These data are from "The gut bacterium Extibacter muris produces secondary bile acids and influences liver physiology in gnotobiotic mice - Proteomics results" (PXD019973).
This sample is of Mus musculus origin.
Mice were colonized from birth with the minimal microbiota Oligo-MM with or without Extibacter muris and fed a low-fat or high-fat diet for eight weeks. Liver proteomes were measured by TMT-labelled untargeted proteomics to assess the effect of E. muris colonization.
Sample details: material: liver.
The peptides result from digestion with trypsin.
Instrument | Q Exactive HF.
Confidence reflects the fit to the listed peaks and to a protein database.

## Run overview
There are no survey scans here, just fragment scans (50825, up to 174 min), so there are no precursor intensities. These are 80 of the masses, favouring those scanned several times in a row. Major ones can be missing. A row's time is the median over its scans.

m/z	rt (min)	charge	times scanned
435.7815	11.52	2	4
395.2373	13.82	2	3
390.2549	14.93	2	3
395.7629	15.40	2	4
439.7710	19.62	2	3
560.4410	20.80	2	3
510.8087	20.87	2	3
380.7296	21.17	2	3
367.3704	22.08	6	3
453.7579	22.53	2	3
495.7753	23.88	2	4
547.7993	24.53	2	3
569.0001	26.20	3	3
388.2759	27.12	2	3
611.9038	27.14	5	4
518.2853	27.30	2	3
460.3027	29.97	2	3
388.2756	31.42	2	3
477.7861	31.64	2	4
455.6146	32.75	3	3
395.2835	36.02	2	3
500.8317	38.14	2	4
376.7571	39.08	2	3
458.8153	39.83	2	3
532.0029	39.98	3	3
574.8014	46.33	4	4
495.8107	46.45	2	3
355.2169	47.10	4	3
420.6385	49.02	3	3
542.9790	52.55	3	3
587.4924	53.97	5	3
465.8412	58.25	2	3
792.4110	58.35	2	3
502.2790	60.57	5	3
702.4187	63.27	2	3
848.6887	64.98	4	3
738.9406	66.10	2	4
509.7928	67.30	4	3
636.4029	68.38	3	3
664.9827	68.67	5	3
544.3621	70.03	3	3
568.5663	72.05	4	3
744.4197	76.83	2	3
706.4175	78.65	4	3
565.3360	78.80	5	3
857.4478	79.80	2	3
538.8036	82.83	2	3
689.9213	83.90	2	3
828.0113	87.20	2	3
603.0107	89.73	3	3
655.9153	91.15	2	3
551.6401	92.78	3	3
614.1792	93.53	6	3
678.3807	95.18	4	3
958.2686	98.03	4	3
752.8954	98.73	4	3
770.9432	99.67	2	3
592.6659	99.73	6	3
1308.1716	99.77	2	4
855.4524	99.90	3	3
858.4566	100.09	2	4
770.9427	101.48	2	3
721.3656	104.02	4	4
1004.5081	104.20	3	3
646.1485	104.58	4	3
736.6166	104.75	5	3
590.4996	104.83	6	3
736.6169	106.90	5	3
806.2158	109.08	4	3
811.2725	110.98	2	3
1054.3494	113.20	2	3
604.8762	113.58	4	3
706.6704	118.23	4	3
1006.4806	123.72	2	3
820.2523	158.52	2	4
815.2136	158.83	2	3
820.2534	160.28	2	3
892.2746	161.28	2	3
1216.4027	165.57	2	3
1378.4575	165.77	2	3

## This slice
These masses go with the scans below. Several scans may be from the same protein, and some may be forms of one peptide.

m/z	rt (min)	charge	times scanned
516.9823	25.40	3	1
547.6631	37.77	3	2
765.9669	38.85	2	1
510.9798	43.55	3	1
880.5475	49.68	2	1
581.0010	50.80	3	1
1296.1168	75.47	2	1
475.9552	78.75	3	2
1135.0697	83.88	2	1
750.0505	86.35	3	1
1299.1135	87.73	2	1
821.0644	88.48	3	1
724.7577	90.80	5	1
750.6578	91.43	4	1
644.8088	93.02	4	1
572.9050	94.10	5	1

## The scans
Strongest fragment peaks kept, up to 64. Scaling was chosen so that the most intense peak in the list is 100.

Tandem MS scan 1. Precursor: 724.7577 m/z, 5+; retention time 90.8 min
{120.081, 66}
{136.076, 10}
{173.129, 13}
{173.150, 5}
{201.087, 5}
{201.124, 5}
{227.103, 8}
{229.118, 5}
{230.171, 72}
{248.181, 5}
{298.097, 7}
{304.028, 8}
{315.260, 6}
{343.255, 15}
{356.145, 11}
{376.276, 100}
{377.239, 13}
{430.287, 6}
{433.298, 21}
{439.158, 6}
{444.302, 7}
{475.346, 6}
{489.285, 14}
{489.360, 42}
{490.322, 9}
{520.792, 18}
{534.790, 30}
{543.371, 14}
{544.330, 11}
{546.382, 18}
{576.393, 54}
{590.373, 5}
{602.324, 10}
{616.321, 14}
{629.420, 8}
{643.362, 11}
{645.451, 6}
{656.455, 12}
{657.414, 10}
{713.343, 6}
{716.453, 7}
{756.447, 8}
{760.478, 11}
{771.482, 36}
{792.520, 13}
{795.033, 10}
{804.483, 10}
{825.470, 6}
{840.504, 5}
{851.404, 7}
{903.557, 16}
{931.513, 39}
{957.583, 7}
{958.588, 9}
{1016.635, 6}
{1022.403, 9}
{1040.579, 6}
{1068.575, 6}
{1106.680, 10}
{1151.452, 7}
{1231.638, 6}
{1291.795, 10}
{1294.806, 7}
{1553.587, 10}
Shortlist: {"(tmt)-TLVLDC(cam)HYPEDEIGHEDEAESDIFSIK(tmt)": "90%"}
Identified fragments: 376.276 = y1, 230.171 = tag ion, 120.081 = Imm-F, 576.393 = y3, 489.360 = y2, 931.513 = b6, 771.482 = b5, 534.790 = b7^2, 543.371 = b3, 616.321 = b8^2, 173.129 = int. SI-28, 656.455 = b4, 136.076 = Imm-Y, 227.103 = int. PE, 444.302 = b2, 298.097 = int. C(cam)H, 851.404 = b12^2, 439.158 = int. GHED, 713.343 = b16^3, 1068.575 = b7, 1231.638 = b8, 1040.579 = a7, 201.087 = int. EA, 201.124 = int. SI, 229.118 = int. LD
Likely interfering peptide: (tmt)-LSNIFVIGK(tmt) (2+), giving 430.287 = b2, 433.298 = y2, 544.330 = b3, 546.382 = y3, 645.451 = y4, 657.414 = b4, 792.520 = y5, 804.483 = b5, 903.557 = b6, 1016.635 = b7, 1106.680 = y8

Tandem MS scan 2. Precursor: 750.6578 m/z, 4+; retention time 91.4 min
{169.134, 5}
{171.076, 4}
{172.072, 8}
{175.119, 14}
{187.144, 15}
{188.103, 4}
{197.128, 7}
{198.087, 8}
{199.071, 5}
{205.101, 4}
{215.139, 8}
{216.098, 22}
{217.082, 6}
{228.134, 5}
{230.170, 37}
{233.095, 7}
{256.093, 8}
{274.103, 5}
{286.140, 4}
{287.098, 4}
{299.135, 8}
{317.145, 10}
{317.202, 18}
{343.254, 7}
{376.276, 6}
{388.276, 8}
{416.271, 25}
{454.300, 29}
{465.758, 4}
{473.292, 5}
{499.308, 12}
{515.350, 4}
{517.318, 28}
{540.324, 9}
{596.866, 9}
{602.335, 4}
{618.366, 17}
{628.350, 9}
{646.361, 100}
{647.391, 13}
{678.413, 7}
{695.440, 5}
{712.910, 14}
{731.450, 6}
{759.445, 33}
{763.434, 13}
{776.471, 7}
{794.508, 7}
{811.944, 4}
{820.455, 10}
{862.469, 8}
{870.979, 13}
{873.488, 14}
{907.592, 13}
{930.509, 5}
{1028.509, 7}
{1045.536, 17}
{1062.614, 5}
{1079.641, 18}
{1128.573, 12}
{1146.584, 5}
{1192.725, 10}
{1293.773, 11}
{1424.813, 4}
Shortlist: {"(tmt)-SVTELNGDTITNTMTLGDIVYK(tmt)R": "99%"}
Identified fragments: 646.361 = b4, 230.170 = tag ion, 759.445 = b5, 454.300 = y5^2, 517.318 = b3, 416.271 = b2, 216.098 = int. TN, 1079.641 = y7, 317.202 = b1, 1045.536 = b8, 618.366 = a4, 187.144 = int. TI-28, 873.488 = b6, 712.910 = y10^2, 175.119 = y1, 907.592 = y5, 647.391 = y9^2, 870.979 = y13^2, 763.434 = y11^2, 499.308 = b3-18, 1128.573 = b9-18, 1293.773 = y9, 1192.725 = y8, 820.455 = y12^2, 317.145 = int. TNT, 540.324 = y7^2, 596.866 = y8^2, 628.350 = b4-18, 388.276 = a2, 862.469 = y13-17^2, 215.139 = int. TI, 299.135 = int. TNT-18, 198.087 = int. TN-18, 256.093 = int. GDT-18, 172.072 = int. NG, 1028.509 = b8-17, 678.413 = y3-17, 197.128 = int. TI-18, 233.095 = int. TM, 794.508 = y4, 217.082 = int. DT, 731.450 = a5, 930.509 = b7, 274.103 = int. GDT, 695.440 = y3, 1146.584 = b9, 199.071 = int. DT-18, 1062.614 = y7-17, 228.134 = int. LN, 515.350 = y2-17, 287.098 = int. NGD, 188.103 = int. TN-28, 286.140 = int. LGD, 205.101 = int. TM-28, 811.944 = y12-17^2, 1424.813 = y10

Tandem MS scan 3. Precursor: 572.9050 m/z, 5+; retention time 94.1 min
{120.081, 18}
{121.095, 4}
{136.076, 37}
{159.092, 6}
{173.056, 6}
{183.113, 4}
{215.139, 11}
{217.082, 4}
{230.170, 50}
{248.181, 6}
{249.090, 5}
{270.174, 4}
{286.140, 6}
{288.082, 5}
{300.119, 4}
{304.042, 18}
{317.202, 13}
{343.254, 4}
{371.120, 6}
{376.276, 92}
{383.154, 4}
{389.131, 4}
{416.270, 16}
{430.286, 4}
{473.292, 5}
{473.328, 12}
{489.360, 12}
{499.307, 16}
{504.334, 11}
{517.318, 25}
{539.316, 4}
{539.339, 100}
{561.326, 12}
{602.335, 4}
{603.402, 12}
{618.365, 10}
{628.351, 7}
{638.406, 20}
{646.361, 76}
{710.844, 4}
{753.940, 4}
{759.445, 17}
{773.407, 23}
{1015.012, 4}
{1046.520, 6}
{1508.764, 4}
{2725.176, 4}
Relative to scan 2, the neutral mass is about 139.11 Da lighter. Recurring here: scan 2's b1, b2, b3, b4 and b5.
Shortlist: {"(tmt)-SVTELN(deam)GDTITNTM(ox)TLGDIVYK(tmt)": "90%"}
Identified fragments: 539.339 = y2, 376.276 = y1, 646.361 = b4, 230.170 = tag ion, 136.076 = Imm-Y, 517.318 = b3, 638.406 = y3, 759.445 = b5, 416.270 = b2, 499.307 = b3-18, 317.202 = b1, 215.139 = int. TI, 618.365 = a4, 628.351 = b4-18, 286.140 = int. LN(deam)G, 1046.520 = b8, 173.056 = int. N(deam)G, 288.082 = int. N(deam)GD, 249.090 = int. TM(ox), 270.174 = y2^2, 389.131 = int. N(deam)GDT, 217.082 = int. DT

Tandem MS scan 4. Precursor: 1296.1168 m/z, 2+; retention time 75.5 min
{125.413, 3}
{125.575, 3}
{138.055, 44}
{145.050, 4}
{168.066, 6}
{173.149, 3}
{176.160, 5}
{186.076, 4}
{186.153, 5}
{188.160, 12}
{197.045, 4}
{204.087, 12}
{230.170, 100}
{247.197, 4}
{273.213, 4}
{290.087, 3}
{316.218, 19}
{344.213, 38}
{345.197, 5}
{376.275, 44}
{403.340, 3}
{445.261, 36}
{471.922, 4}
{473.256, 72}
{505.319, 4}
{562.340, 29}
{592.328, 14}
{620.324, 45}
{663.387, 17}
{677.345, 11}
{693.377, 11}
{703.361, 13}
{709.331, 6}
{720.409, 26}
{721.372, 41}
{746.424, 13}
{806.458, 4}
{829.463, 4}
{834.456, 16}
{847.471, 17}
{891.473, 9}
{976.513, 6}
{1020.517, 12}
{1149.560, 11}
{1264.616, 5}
Shortlist: {"(tmt)-NEFTLGEEC(cam)ELETM(ox)TGEK(tmt)": "99%"}
Identified fragments: 230.170 = tag ion, 473.256 = b2, 620.324 = b3, 376.275 = y1, 721.372 = b4, 344.213 = b1, 445.261 = a2, 562.340 = y3, 316.218 = a1, 663.387 = y4, 847.471 = y6-64, 834.456 = b5, 592.328 = a3, 746.424 = y5-64, 703.361 = b4-18, 1020.517 = b7, 693.377 = a4, 1149.560 = b8, 891.473 = b6, 976.513 = y7-64, 505.319 = y2, 806.458 = a5

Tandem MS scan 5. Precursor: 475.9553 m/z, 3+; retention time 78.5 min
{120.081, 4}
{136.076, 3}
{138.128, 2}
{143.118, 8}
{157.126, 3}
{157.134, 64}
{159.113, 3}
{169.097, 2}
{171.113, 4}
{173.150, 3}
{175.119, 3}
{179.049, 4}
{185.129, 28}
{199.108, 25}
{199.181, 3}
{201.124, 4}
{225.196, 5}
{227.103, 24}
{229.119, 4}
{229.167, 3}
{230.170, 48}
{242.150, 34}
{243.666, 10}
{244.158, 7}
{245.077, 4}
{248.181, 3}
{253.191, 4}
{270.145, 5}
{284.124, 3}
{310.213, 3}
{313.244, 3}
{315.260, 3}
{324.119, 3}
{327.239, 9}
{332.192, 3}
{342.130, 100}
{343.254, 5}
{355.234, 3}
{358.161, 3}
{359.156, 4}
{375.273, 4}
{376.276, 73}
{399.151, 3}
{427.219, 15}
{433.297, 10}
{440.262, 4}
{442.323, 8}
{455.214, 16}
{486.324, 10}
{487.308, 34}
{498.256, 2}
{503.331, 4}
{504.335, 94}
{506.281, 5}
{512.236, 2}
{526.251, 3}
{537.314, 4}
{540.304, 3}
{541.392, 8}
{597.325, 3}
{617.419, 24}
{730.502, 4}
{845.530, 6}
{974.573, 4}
Shortlist: {"AIGLPEDLIQK(tmt)": "99%"}
Identified fragments: 342.130 = int. PED, 504.335 = y2, 376.276 = y1, 157.134 = a2, 230.170 = tag ion, 242.150 = b3, 487.308 = y2-17, 185.129 = b2, 199.108 = int. PE-28, 227.103 = int. PE, 617.419 = y3, 455.214 = int. LPED, 486.324 = y2-18, 327.239 = a4, 143.118 = int. IG-28, 244.158 = y2-17^2, 845.530 = y5, 201.124 = int. DL-28, 730.502 = y4, 229.119 = int. DL, 974.573 = y6, 245.077 = int. ED, 171.113 = int. IG, 355.234 = b4, 324.119 = int. PED-18, 358.161 = int. EDL

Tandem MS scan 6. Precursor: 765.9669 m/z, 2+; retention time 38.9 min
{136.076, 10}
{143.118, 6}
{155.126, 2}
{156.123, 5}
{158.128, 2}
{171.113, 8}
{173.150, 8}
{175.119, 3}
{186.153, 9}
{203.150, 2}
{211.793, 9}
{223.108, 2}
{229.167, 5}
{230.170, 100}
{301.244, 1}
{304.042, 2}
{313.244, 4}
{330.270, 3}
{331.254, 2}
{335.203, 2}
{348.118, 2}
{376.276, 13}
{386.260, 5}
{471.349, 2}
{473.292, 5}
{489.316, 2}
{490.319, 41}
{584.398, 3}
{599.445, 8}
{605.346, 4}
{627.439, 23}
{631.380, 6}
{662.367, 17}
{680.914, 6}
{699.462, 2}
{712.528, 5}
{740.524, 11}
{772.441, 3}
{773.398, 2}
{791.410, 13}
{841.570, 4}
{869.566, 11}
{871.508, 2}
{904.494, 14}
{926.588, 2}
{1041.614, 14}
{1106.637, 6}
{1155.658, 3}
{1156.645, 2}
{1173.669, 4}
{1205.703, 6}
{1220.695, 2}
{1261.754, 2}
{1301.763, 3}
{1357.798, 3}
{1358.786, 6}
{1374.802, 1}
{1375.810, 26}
Shortlist: {"AVVK(tmt)LEGDNK(tmt)": "99%"}
Identified fragments: 230.170 = tag ion, 490.319 = y2, 627.439 = b4, 662.367 = y4, 904.494 = y6, 1041.614 = b8, 376.276 = y1, 791.410 = y5, 869.566 = b6, 740.524 = b5, 599.445 = a4, 171.113 = b2, 143.118 = a2, 631.380 = y7^2, 680.914 = y8^2, 473.292 = y2-17, 712.528 = a5, 605.346 = y3, 841.570 = a6, 1155.658 = b9, 926.588 = b7, 773.398 = y5-18, 471.349 = int. K(tmt)L, 1261.754 = y7, 699.462 = int. VK(tmt)LE

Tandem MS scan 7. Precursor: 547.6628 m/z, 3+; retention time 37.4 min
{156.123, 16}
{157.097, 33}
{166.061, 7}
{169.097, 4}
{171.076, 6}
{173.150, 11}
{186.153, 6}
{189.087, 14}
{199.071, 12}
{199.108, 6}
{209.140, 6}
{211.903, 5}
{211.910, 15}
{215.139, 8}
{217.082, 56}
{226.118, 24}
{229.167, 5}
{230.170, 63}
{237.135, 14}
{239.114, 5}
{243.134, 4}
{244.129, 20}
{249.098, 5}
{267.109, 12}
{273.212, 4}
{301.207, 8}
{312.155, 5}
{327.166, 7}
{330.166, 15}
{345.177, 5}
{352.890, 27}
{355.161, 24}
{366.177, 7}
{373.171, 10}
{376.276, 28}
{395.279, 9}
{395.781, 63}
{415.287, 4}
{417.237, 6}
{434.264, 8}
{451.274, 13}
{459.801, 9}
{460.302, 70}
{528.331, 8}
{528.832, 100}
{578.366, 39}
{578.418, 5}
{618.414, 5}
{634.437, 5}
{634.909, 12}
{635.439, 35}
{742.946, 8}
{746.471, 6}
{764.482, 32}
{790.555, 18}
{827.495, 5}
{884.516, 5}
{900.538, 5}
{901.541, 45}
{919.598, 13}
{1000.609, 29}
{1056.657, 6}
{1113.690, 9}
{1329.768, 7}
Shortlist: {"GVSEIVHEGK(tmt)K(tmt)": "99%"}
Identified fragments: 528.832 = y5^2, 460.302 = y4^2, 230.170 = tag ion, 395.781 = y3^2, 217.082 = int. SE, 578.366 = y6^2, 157.097 = b2, 376.276 = y1, 355.161 = b4-18, 226.118 = b3-18, 244.129 = b3, 790.555 = y3, 330.166 = int. SEI, 189.087 = int. SE-28, 237.135 = int. VH, 919.598 = y4, 634.909 = y7^2, 199.071 = int. SE-18, 267.109 = int. HE, 373.171 = b4, 742.946 = y9^2, 215.139 = int. EI-28, 366.177 = int. VHE, 1056.657 = y5, 209.140 = int. VH-28, 345.177 = a4, 249.098 = int. HE-18, 239.114 = int. HE-28, 312.155 = int. SEI-18, 243.134 = int. EI, 415.287 = int. GK(tmt)

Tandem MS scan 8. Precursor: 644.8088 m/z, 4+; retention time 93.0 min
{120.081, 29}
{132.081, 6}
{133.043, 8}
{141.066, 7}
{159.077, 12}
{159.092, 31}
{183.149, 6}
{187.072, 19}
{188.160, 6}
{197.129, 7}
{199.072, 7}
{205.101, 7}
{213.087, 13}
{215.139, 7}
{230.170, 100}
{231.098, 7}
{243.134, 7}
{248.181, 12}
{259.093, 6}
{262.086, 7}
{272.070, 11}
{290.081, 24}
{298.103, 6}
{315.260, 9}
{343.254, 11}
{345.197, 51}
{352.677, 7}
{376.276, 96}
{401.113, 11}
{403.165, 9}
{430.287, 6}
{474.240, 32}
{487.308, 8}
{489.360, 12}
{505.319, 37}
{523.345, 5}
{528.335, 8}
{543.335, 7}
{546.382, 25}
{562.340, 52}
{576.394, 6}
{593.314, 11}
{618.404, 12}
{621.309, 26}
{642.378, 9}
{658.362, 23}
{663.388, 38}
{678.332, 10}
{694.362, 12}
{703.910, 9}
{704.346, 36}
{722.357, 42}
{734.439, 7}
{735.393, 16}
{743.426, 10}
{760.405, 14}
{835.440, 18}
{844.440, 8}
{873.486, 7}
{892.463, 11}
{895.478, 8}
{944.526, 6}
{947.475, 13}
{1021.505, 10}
Compared with scan 4, this peptide measures about 15.01 Da lighter. Shared peaks include that scan's y1, y2, y3 and y4.
Shortlist: {"(tmt)-N(deam)EFTLGEEC(cam)ELETMTGEK(tmt)": "99%"}
Identified fragments: 230.170 = tag ion, 376.276 = y1, 562.340 = y3, 345.197 = b1, 722.357 = b4, 663.388 = y4, 505.319 = y2, 704.346 = b4-18, 474.240 = b2, 120.081 = Imm-F, 621.309 = b3, 290.081 = int. EC(cam), 187.072 = int. GE, 835.440 = b5, 213.087 = int. ET-18, 159.077 = int. TG, 694.362 = a4, 892.463 = b6, 272.070 = int. EC(cam)-18, 593.314 = a3, 1021.505 = b7, 403.165 = int. C(cam)EL, 133.043 = Imm-C(cam), 487.308 = y2-18, 895.478 = y6, 141.066 = int. TG-18, 197.129 = int. TL-18, 231.098 = int. ET, 262.086 = int. EC(cam)-28, 215.139 = int. TL, 243.134 = int. EL, 259.093 = int. EE

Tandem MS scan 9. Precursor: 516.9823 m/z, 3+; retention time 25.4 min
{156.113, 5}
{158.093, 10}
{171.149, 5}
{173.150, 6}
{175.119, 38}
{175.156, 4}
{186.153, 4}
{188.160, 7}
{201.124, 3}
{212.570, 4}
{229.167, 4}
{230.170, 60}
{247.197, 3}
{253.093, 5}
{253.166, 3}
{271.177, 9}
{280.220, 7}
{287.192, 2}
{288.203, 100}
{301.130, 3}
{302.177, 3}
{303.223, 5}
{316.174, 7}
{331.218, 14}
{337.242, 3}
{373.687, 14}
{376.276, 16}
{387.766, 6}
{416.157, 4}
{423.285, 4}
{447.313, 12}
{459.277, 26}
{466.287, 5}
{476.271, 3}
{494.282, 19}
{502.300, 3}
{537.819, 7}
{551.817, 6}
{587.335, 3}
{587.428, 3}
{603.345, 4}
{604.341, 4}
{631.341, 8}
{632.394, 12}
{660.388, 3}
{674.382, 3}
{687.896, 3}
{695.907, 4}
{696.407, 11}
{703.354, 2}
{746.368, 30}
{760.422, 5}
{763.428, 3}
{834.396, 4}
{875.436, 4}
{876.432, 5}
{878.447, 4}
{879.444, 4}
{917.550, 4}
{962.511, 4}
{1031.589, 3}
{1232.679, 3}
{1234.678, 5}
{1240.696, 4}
Shortlist: {"(tmt)-K(tmt)NTDNAAK(tmt)": "99%"}
Identified fragments: 230.170 = tag ion, 459.277 = b4^2, 376.276 = y1, 447.313 = y2, 632.394 = y4, 551.817 = b6^2, 917.550 = b4, 962.511 = y7, 587.428 = b1, 587.335 = b7^2, 1031.589 = b5

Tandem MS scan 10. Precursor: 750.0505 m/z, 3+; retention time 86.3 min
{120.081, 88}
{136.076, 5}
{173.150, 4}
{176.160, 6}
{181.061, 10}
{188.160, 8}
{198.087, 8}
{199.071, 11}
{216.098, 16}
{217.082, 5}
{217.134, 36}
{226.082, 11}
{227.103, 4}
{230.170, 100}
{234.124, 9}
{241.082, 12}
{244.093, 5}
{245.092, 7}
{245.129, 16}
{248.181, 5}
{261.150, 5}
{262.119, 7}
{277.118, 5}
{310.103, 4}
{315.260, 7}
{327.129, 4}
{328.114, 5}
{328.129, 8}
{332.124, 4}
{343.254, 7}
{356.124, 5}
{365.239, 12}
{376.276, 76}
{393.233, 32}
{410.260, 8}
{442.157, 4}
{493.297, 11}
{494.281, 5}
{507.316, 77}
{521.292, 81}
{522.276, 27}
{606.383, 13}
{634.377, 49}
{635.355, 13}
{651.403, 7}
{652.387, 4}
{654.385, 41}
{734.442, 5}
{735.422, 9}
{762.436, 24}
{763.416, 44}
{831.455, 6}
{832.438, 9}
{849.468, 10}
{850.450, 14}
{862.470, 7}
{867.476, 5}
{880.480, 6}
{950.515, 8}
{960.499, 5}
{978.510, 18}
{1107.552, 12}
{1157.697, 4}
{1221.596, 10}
Shortlist: {"(tmt)-YQLQSQ(deam)ENFEPFMK(tmt)": "60%", "(tmt)-YQLQ(deam)SQENFEPFMK(tmt)": "35%"}
Identified fragments, taking the likeliest candidate: 230.170 = tag ion, 120.081 = Imm-F, 521.292 = b2, 507.316 = y2, 376.276 = y1, 634.377 = b3, 654.385 = y3, 217.134 = int. PF-28, 393.233 = b1, 762.436 = b4, 978.510 = b6, 216.098 = int. QS, 245.129 = int. PF, 606.383 = a3, 1107.552 = b7, 365.239 = a1, 199.071 = int. SQ(deam)-18, 226.082 = int. EN-18, 493.297 = a2, 849.468 = b5, 1221.596 = b8, 234.124 = int. NF-28, 832.438 = b5-17, 198.087 = int. QS-18, 950.515 = a6, 262.119 = int. NF, 862.470 = y5-18, 880.480 = y5, 831.455 = b5-18, 244.093 = int. EN, 217.082 = int. SQ(deam), 734.442 = a4, 136.076 = Imm-Y, 960.499 = b6-18, 277.118 = int. FE, 227.103 = int. EP

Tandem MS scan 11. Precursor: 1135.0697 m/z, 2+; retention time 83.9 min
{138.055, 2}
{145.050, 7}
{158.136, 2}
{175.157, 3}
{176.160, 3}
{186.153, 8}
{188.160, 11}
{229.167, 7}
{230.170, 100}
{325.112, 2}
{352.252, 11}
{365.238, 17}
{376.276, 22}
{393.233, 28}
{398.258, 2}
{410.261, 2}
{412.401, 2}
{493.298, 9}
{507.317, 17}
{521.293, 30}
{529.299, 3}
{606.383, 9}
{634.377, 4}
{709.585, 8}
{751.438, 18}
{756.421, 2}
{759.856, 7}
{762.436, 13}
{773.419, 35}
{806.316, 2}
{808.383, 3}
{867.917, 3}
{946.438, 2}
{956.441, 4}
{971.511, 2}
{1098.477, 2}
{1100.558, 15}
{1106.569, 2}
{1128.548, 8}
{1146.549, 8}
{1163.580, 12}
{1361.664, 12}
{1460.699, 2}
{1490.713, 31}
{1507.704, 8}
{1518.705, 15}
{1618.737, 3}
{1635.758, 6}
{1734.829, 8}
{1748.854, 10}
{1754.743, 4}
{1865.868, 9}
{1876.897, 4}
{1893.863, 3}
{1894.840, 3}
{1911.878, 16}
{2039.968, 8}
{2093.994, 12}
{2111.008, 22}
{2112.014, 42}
Shortlist: {"(tmt)-YQLQSQENFEPFMK(tmt) and a sodium ion in place of a proton (+21.982 Da), position not fixed by the fragments": "90%"}
Identified fragments: 230.170 = tag ion, 1490.713 = a10, 521.293 = b2, 393.233 = b1, 376.276 = y1, 751.438 = y4, 365.238 = a1, 507.317 = y2, 1518.705 = b10, 762.436 = b4, 1163.580 = y7, 1748.854 = y12, 493.298 = a2, 1865.868 = a13, 606.383 = a3, 1146.549 = y7-17, 1507.704 = y10, 1635.758 = y11, 634.377 = b3, 1876.897 = y13, 1893.863 = b13, 1618.737 = y11-17, 1106.569 = b7

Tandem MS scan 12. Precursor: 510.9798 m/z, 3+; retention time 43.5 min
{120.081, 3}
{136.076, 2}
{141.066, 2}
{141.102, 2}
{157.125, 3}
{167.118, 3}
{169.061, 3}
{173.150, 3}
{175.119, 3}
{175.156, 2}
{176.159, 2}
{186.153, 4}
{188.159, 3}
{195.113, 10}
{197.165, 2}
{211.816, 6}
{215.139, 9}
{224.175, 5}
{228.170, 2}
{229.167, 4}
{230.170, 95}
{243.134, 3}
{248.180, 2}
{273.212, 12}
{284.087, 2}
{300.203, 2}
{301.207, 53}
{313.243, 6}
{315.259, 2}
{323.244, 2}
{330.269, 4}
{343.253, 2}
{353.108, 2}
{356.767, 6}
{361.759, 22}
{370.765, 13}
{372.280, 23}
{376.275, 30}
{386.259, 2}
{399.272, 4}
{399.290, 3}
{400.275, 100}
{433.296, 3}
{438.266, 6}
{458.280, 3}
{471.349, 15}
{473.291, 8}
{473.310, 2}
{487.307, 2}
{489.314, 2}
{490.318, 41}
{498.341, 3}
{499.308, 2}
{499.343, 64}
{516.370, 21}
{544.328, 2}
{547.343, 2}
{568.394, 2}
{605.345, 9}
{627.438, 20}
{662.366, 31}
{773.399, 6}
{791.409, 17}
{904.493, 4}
The same neutral mass as scan 6, at another charge, but 5 min later. Recurring here: scan 6's b4, y1, y2, y3, y4, y5 and y6.
Shortlist: {"AVVK(tmt)LEGDNK(tmt)": "99%"}
Identified fragments: 230.170 = tag ion, 490.318 = y2, 662.366 = y4, 376.275 = y1, 361.759 = b5-18^2, 627.438 = b4, 791.409 = y5, 370.765 = b5^2, 605.345 = y3, 473.291 = y2-17, 773.399 = y5-18, 904.493 = y6

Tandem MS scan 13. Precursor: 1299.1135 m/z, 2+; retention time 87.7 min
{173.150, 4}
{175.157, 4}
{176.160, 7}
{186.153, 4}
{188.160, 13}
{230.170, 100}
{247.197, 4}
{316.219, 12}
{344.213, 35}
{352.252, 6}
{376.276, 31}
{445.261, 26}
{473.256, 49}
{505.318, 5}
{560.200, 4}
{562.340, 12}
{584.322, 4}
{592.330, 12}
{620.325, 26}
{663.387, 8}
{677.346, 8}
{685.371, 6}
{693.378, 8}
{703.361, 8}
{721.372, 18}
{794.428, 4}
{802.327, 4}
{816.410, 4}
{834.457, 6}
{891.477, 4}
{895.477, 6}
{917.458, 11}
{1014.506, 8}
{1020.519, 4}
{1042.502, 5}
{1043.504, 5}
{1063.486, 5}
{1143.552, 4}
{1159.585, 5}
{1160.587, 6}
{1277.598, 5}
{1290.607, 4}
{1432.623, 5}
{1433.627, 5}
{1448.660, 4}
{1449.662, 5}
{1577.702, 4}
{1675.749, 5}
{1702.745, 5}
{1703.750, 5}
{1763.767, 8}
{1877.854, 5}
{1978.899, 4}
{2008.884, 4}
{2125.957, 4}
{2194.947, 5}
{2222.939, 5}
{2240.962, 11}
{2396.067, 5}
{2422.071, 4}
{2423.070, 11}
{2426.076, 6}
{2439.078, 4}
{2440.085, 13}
Against scan 4, this peptide measures about 5.99 Da heavier. The peaks in common include scan 4's b4, b5, b6, b7, y1, y2, y3 and y4.
Shortlist: {"(tmt)-NEFTLGEEC(cam)ELETMTGEK(tmt) with a sodium ion in place of a proton (+21.982 Da); the site is not settled": "90%"}
Identified fragments: 230.170 = tag ion, 473.256 = b2, 344.213 = b1, 376.276 = y1, 445.261 = a2, 620.325 = b3, 721.372 = b4, 316.219 = a1, 592.330 = a3, 562.340 = y3, 703.361 = b4-18, 693.378 = a4, 663.387 = y4, 1763.767 = y13, 895.477 = y6, 834.457 = b5, 1703.750 = b12+i, 1449.662 = y10+i, 1702.745 = b12, 505.318 = y2, 1577.702 = y11, 794.428 = y5, 1020.519 = b7, 1448.660 = y10, 891.477 = b6, 1290.607 = precursor-17^2

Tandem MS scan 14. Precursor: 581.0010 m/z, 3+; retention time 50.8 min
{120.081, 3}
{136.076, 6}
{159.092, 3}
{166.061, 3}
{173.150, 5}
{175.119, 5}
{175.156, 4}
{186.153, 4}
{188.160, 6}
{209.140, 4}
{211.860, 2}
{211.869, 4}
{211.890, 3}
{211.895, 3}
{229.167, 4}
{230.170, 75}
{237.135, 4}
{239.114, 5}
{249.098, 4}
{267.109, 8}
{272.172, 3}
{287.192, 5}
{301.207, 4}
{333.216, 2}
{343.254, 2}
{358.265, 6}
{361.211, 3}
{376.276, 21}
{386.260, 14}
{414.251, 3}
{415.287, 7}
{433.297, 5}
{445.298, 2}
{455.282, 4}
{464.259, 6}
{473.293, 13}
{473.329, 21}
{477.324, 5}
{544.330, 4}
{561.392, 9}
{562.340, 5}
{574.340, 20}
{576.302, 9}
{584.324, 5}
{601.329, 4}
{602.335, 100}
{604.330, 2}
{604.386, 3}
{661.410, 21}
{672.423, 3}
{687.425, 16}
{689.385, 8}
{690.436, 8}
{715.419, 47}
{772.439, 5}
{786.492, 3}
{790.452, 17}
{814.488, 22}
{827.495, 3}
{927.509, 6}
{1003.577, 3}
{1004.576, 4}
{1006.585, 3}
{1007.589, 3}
Shortlist: {"(tmt)-GVSEIVHEGK(succ)K(tmt)": "90%"}
Identified fragments: 602.335 = b4, 230.170 = tag ion, 715.419 = b5, 814.488 = b6, 661.410 = y3, 376.276 = y1, 574.340 = a4, 790.452 = y4, 687.425 = a5, 386.260 = b2, 473.293 = b3, 267.109 = int. HE, 927.509 = y5, 464.259 = y5^2, 358.265 = a2, 287.192 = b1, 239.114 = int. HE-28, 772.439 = y4-18, 584.324 = b4-18, 249.098 = int. HE-18, 237.135 = int. VH, 455.282 = b3-18, 209.140 = int. VH-28, 604.386 = y2, 786.492 = a6, 445.298 = a3

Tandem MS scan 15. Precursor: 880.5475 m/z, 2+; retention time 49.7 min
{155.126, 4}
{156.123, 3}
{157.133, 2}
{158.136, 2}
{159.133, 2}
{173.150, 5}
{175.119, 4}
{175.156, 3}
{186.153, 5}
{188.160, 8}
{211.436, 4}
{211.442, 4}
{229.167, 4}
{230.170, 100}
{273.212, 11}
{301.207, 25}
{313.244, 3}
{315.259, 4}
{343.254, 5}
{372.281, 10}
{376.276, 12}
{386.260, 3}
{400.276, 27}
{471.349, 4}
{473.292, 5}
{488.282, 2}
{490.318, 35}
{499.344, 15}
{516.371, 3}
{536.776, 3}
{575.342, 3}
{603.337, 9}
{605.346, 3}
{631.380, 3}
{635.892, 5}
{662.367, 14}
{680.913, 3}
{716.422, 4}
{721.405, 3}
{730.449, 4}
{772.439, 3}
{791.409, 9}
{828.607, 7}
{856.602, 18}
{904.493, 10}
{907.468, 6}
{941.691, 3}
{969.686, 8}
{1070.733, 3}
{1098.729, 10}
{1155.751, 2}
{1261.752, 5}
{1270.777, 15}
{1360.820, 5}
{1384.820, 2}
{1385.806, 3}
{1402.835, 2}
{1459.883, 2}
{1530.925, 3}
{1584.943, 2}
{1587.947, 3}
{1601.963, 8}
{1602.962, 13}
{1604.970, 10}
Compared with scan 6, the neutral mass is about 229.16 Da heavier. Recurring here: scan 6's y2, y3, y4, y5, y6, y7, y7^2 and y8^2. Shifted by that mass: that scan's b2 to 400.276, b4 to 856.602, b5 to 969.686, b6 to 1098.729, b7 to 1155.751.
Shortlist: {"(tmt)-AVVK(tmt)LEGDNK(tmt)": "99%"}
Identified fragments: 230.170 = tag ion, 490.318 = y2, 400.276 = b2, 301.207 = b1, 856.602 = b4, 499.344 = b3, 1270.777 = b8, 662.367 = y4, 376.276 = y1, 273.212 = a1, 904.493 = y6, 1098.729 = b6, 372.281 = a2, 791.409 = y5, 969.686 = b5, 828.607 = a4, 1261.752 = y7, 1360.820 = y8, 473.292 = y2-17, 635.892 = b8^2, 471.349 = a3, 730.449 = y9^2, 605.346 = y3, 1070.733 = a6, 941.691 = a5, 631.380 = y7^2, 680.913 = y8^2, 1459.883 = y9, 1384.820 = b9, 1155.751 = b7

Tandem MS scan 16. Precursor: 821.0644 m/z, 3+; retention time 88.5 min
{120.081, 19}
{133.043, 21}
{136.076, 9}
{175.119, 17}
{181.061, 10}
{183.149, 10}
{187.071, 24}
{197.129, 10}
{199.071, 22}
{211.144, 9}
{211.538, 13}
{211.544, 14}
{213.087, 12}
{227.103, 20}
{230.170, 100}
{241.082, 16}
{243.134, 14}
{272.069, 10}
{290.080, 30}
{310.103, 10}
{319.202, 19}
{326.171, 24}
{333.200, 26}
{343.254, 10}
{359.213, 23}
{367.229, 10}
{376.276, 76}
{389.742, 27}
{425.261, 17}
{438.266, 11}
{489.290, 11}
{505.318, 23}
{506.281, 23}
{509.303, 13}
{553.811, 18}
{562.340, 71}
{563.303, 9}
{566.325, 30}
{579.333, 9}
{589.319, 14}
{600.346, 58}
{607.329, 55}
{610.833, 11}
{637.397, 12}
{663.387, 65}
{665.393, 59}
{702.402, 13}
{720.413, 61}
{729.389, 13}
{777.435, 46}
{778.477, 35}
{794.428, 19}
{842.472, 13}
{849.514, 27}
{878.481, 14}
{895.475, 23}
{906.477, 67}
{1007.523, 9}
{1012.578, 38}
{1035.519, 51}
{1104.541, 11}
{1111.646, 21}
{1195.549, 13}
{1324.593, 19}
Relative to scan 8, the neutral mass is about 115.03 Da lighter. Shared peaks include scan 8's y1, y2, y3, y4 and y6. Moved by the same mass: scan 8's b2 to 359.213 (b1 here), b3 to 506.281 (b2 here), b4 to 607.329 (b3 here), b5 to 720.413 (b4 here), b6 to 777.435 (b5 here).
Shortlist: {"(tmt)-EFTLGEEC(cam)ELETMTGEK(tmt)": "99%"}
Identified fragments: 230.170 = tag ion, 376.276 = y1, 562.340 = y3, 906.477 = b6, 663.387 = y4, 720.413 = b4, 607.329 = b3, 1035.519 = b7, 777.435 = b5, 290.080 = int. EC(cam), 187.071 = int. GE, 359.213 = b1, 895.475 = y6, 506.281 = b2, 505.318 = y2, 133.043 = Imm-C(cam), 794.428 = y5, 120.081 = Imm-F, 1324.593 = b9, 878.481 = a6, 589.319 = b3-18, 243.134 = int. EL, 1195.549 = b8, 702.402 = b4-18, 272.069 = int. EC(cam)-18, 1007.523 = a7, 579.333 = a3

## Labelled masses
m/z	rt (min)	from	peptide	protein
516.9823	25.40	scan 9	(tmt)-K(tmt)NTDNAAK(tmt)	RTRAF
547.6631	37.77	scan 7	GVSEIVHEGK(tmt)K(tmt)	Fabp1
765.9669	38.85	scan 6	AVVK(tmt)LEGDNK(tmt)	Fabp1
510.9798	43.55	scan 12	AVVK(tmt)LEGDNK(tmt)	Fabp1
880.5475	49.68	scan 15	(tmt)-AVVK(tmt)LEGDNK(tmt)	Fabp1
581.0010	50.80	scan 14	(tmt)-GVSEIVHEGK(succ)K(tmt)	Fabp1
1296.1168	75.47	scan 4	(tmt)-NEFTLGEEC(cam)ELETM(ox)TGEK(tmt)	Fabp1
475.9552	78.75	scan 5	AIGLPEDLIQK(tmt)	Fabp1
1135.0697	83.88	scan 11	(tmt)-YQLQSQENFEPFMK(tmt) with a sodium ion in place of a proton (+21.982 Da); the site is not settled	Fabp1
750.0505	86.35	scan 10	(tmt)-YQLQSQ(deam)ENFEPFMK(tmt) (site uncertain)	Fabp1
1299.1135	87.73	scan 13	(tmt)-NEFTLGEEC(cam)ELETMTGEK(tmt) and a sodium ion in place of a proton (+21.982 Da), position not fixed by the fragments	Fabp1
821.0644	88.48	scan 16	(tmt)-EFTLGEEC(cam)ELETMTGEK(tmt)	Fabp1
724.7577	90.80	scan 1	(tmt)-TLVLDC(cam)HYPEDEIGHEDEAESDIFSIK(tmt)	C1qbp
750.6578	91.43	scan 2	(tmt)-SVTELNGDTITNTMTLGDIVYK(tmt)R	Fabp1
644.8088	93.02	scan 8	(tmt)-N(deam)EFTLGEEC(cam)ELETMTGEK(tmt)	Fabp1
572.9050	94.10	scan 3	(tmt)-SVTELN(deam)GDTITNTM(ox)TLGDIVYK(tmt)	Fabp1

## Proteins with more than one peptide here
- Scans 2, 3, 4, 5, 6, 7, 8, 10, 11, 12, 13, 14, 15 and 16: 8 peptides of Fatty acid-binding protein, liver (Fabp1, P12710). These scans cover residues 7-31, 37-47, 61-78, 81-90 and 100-122 of its 127 residues.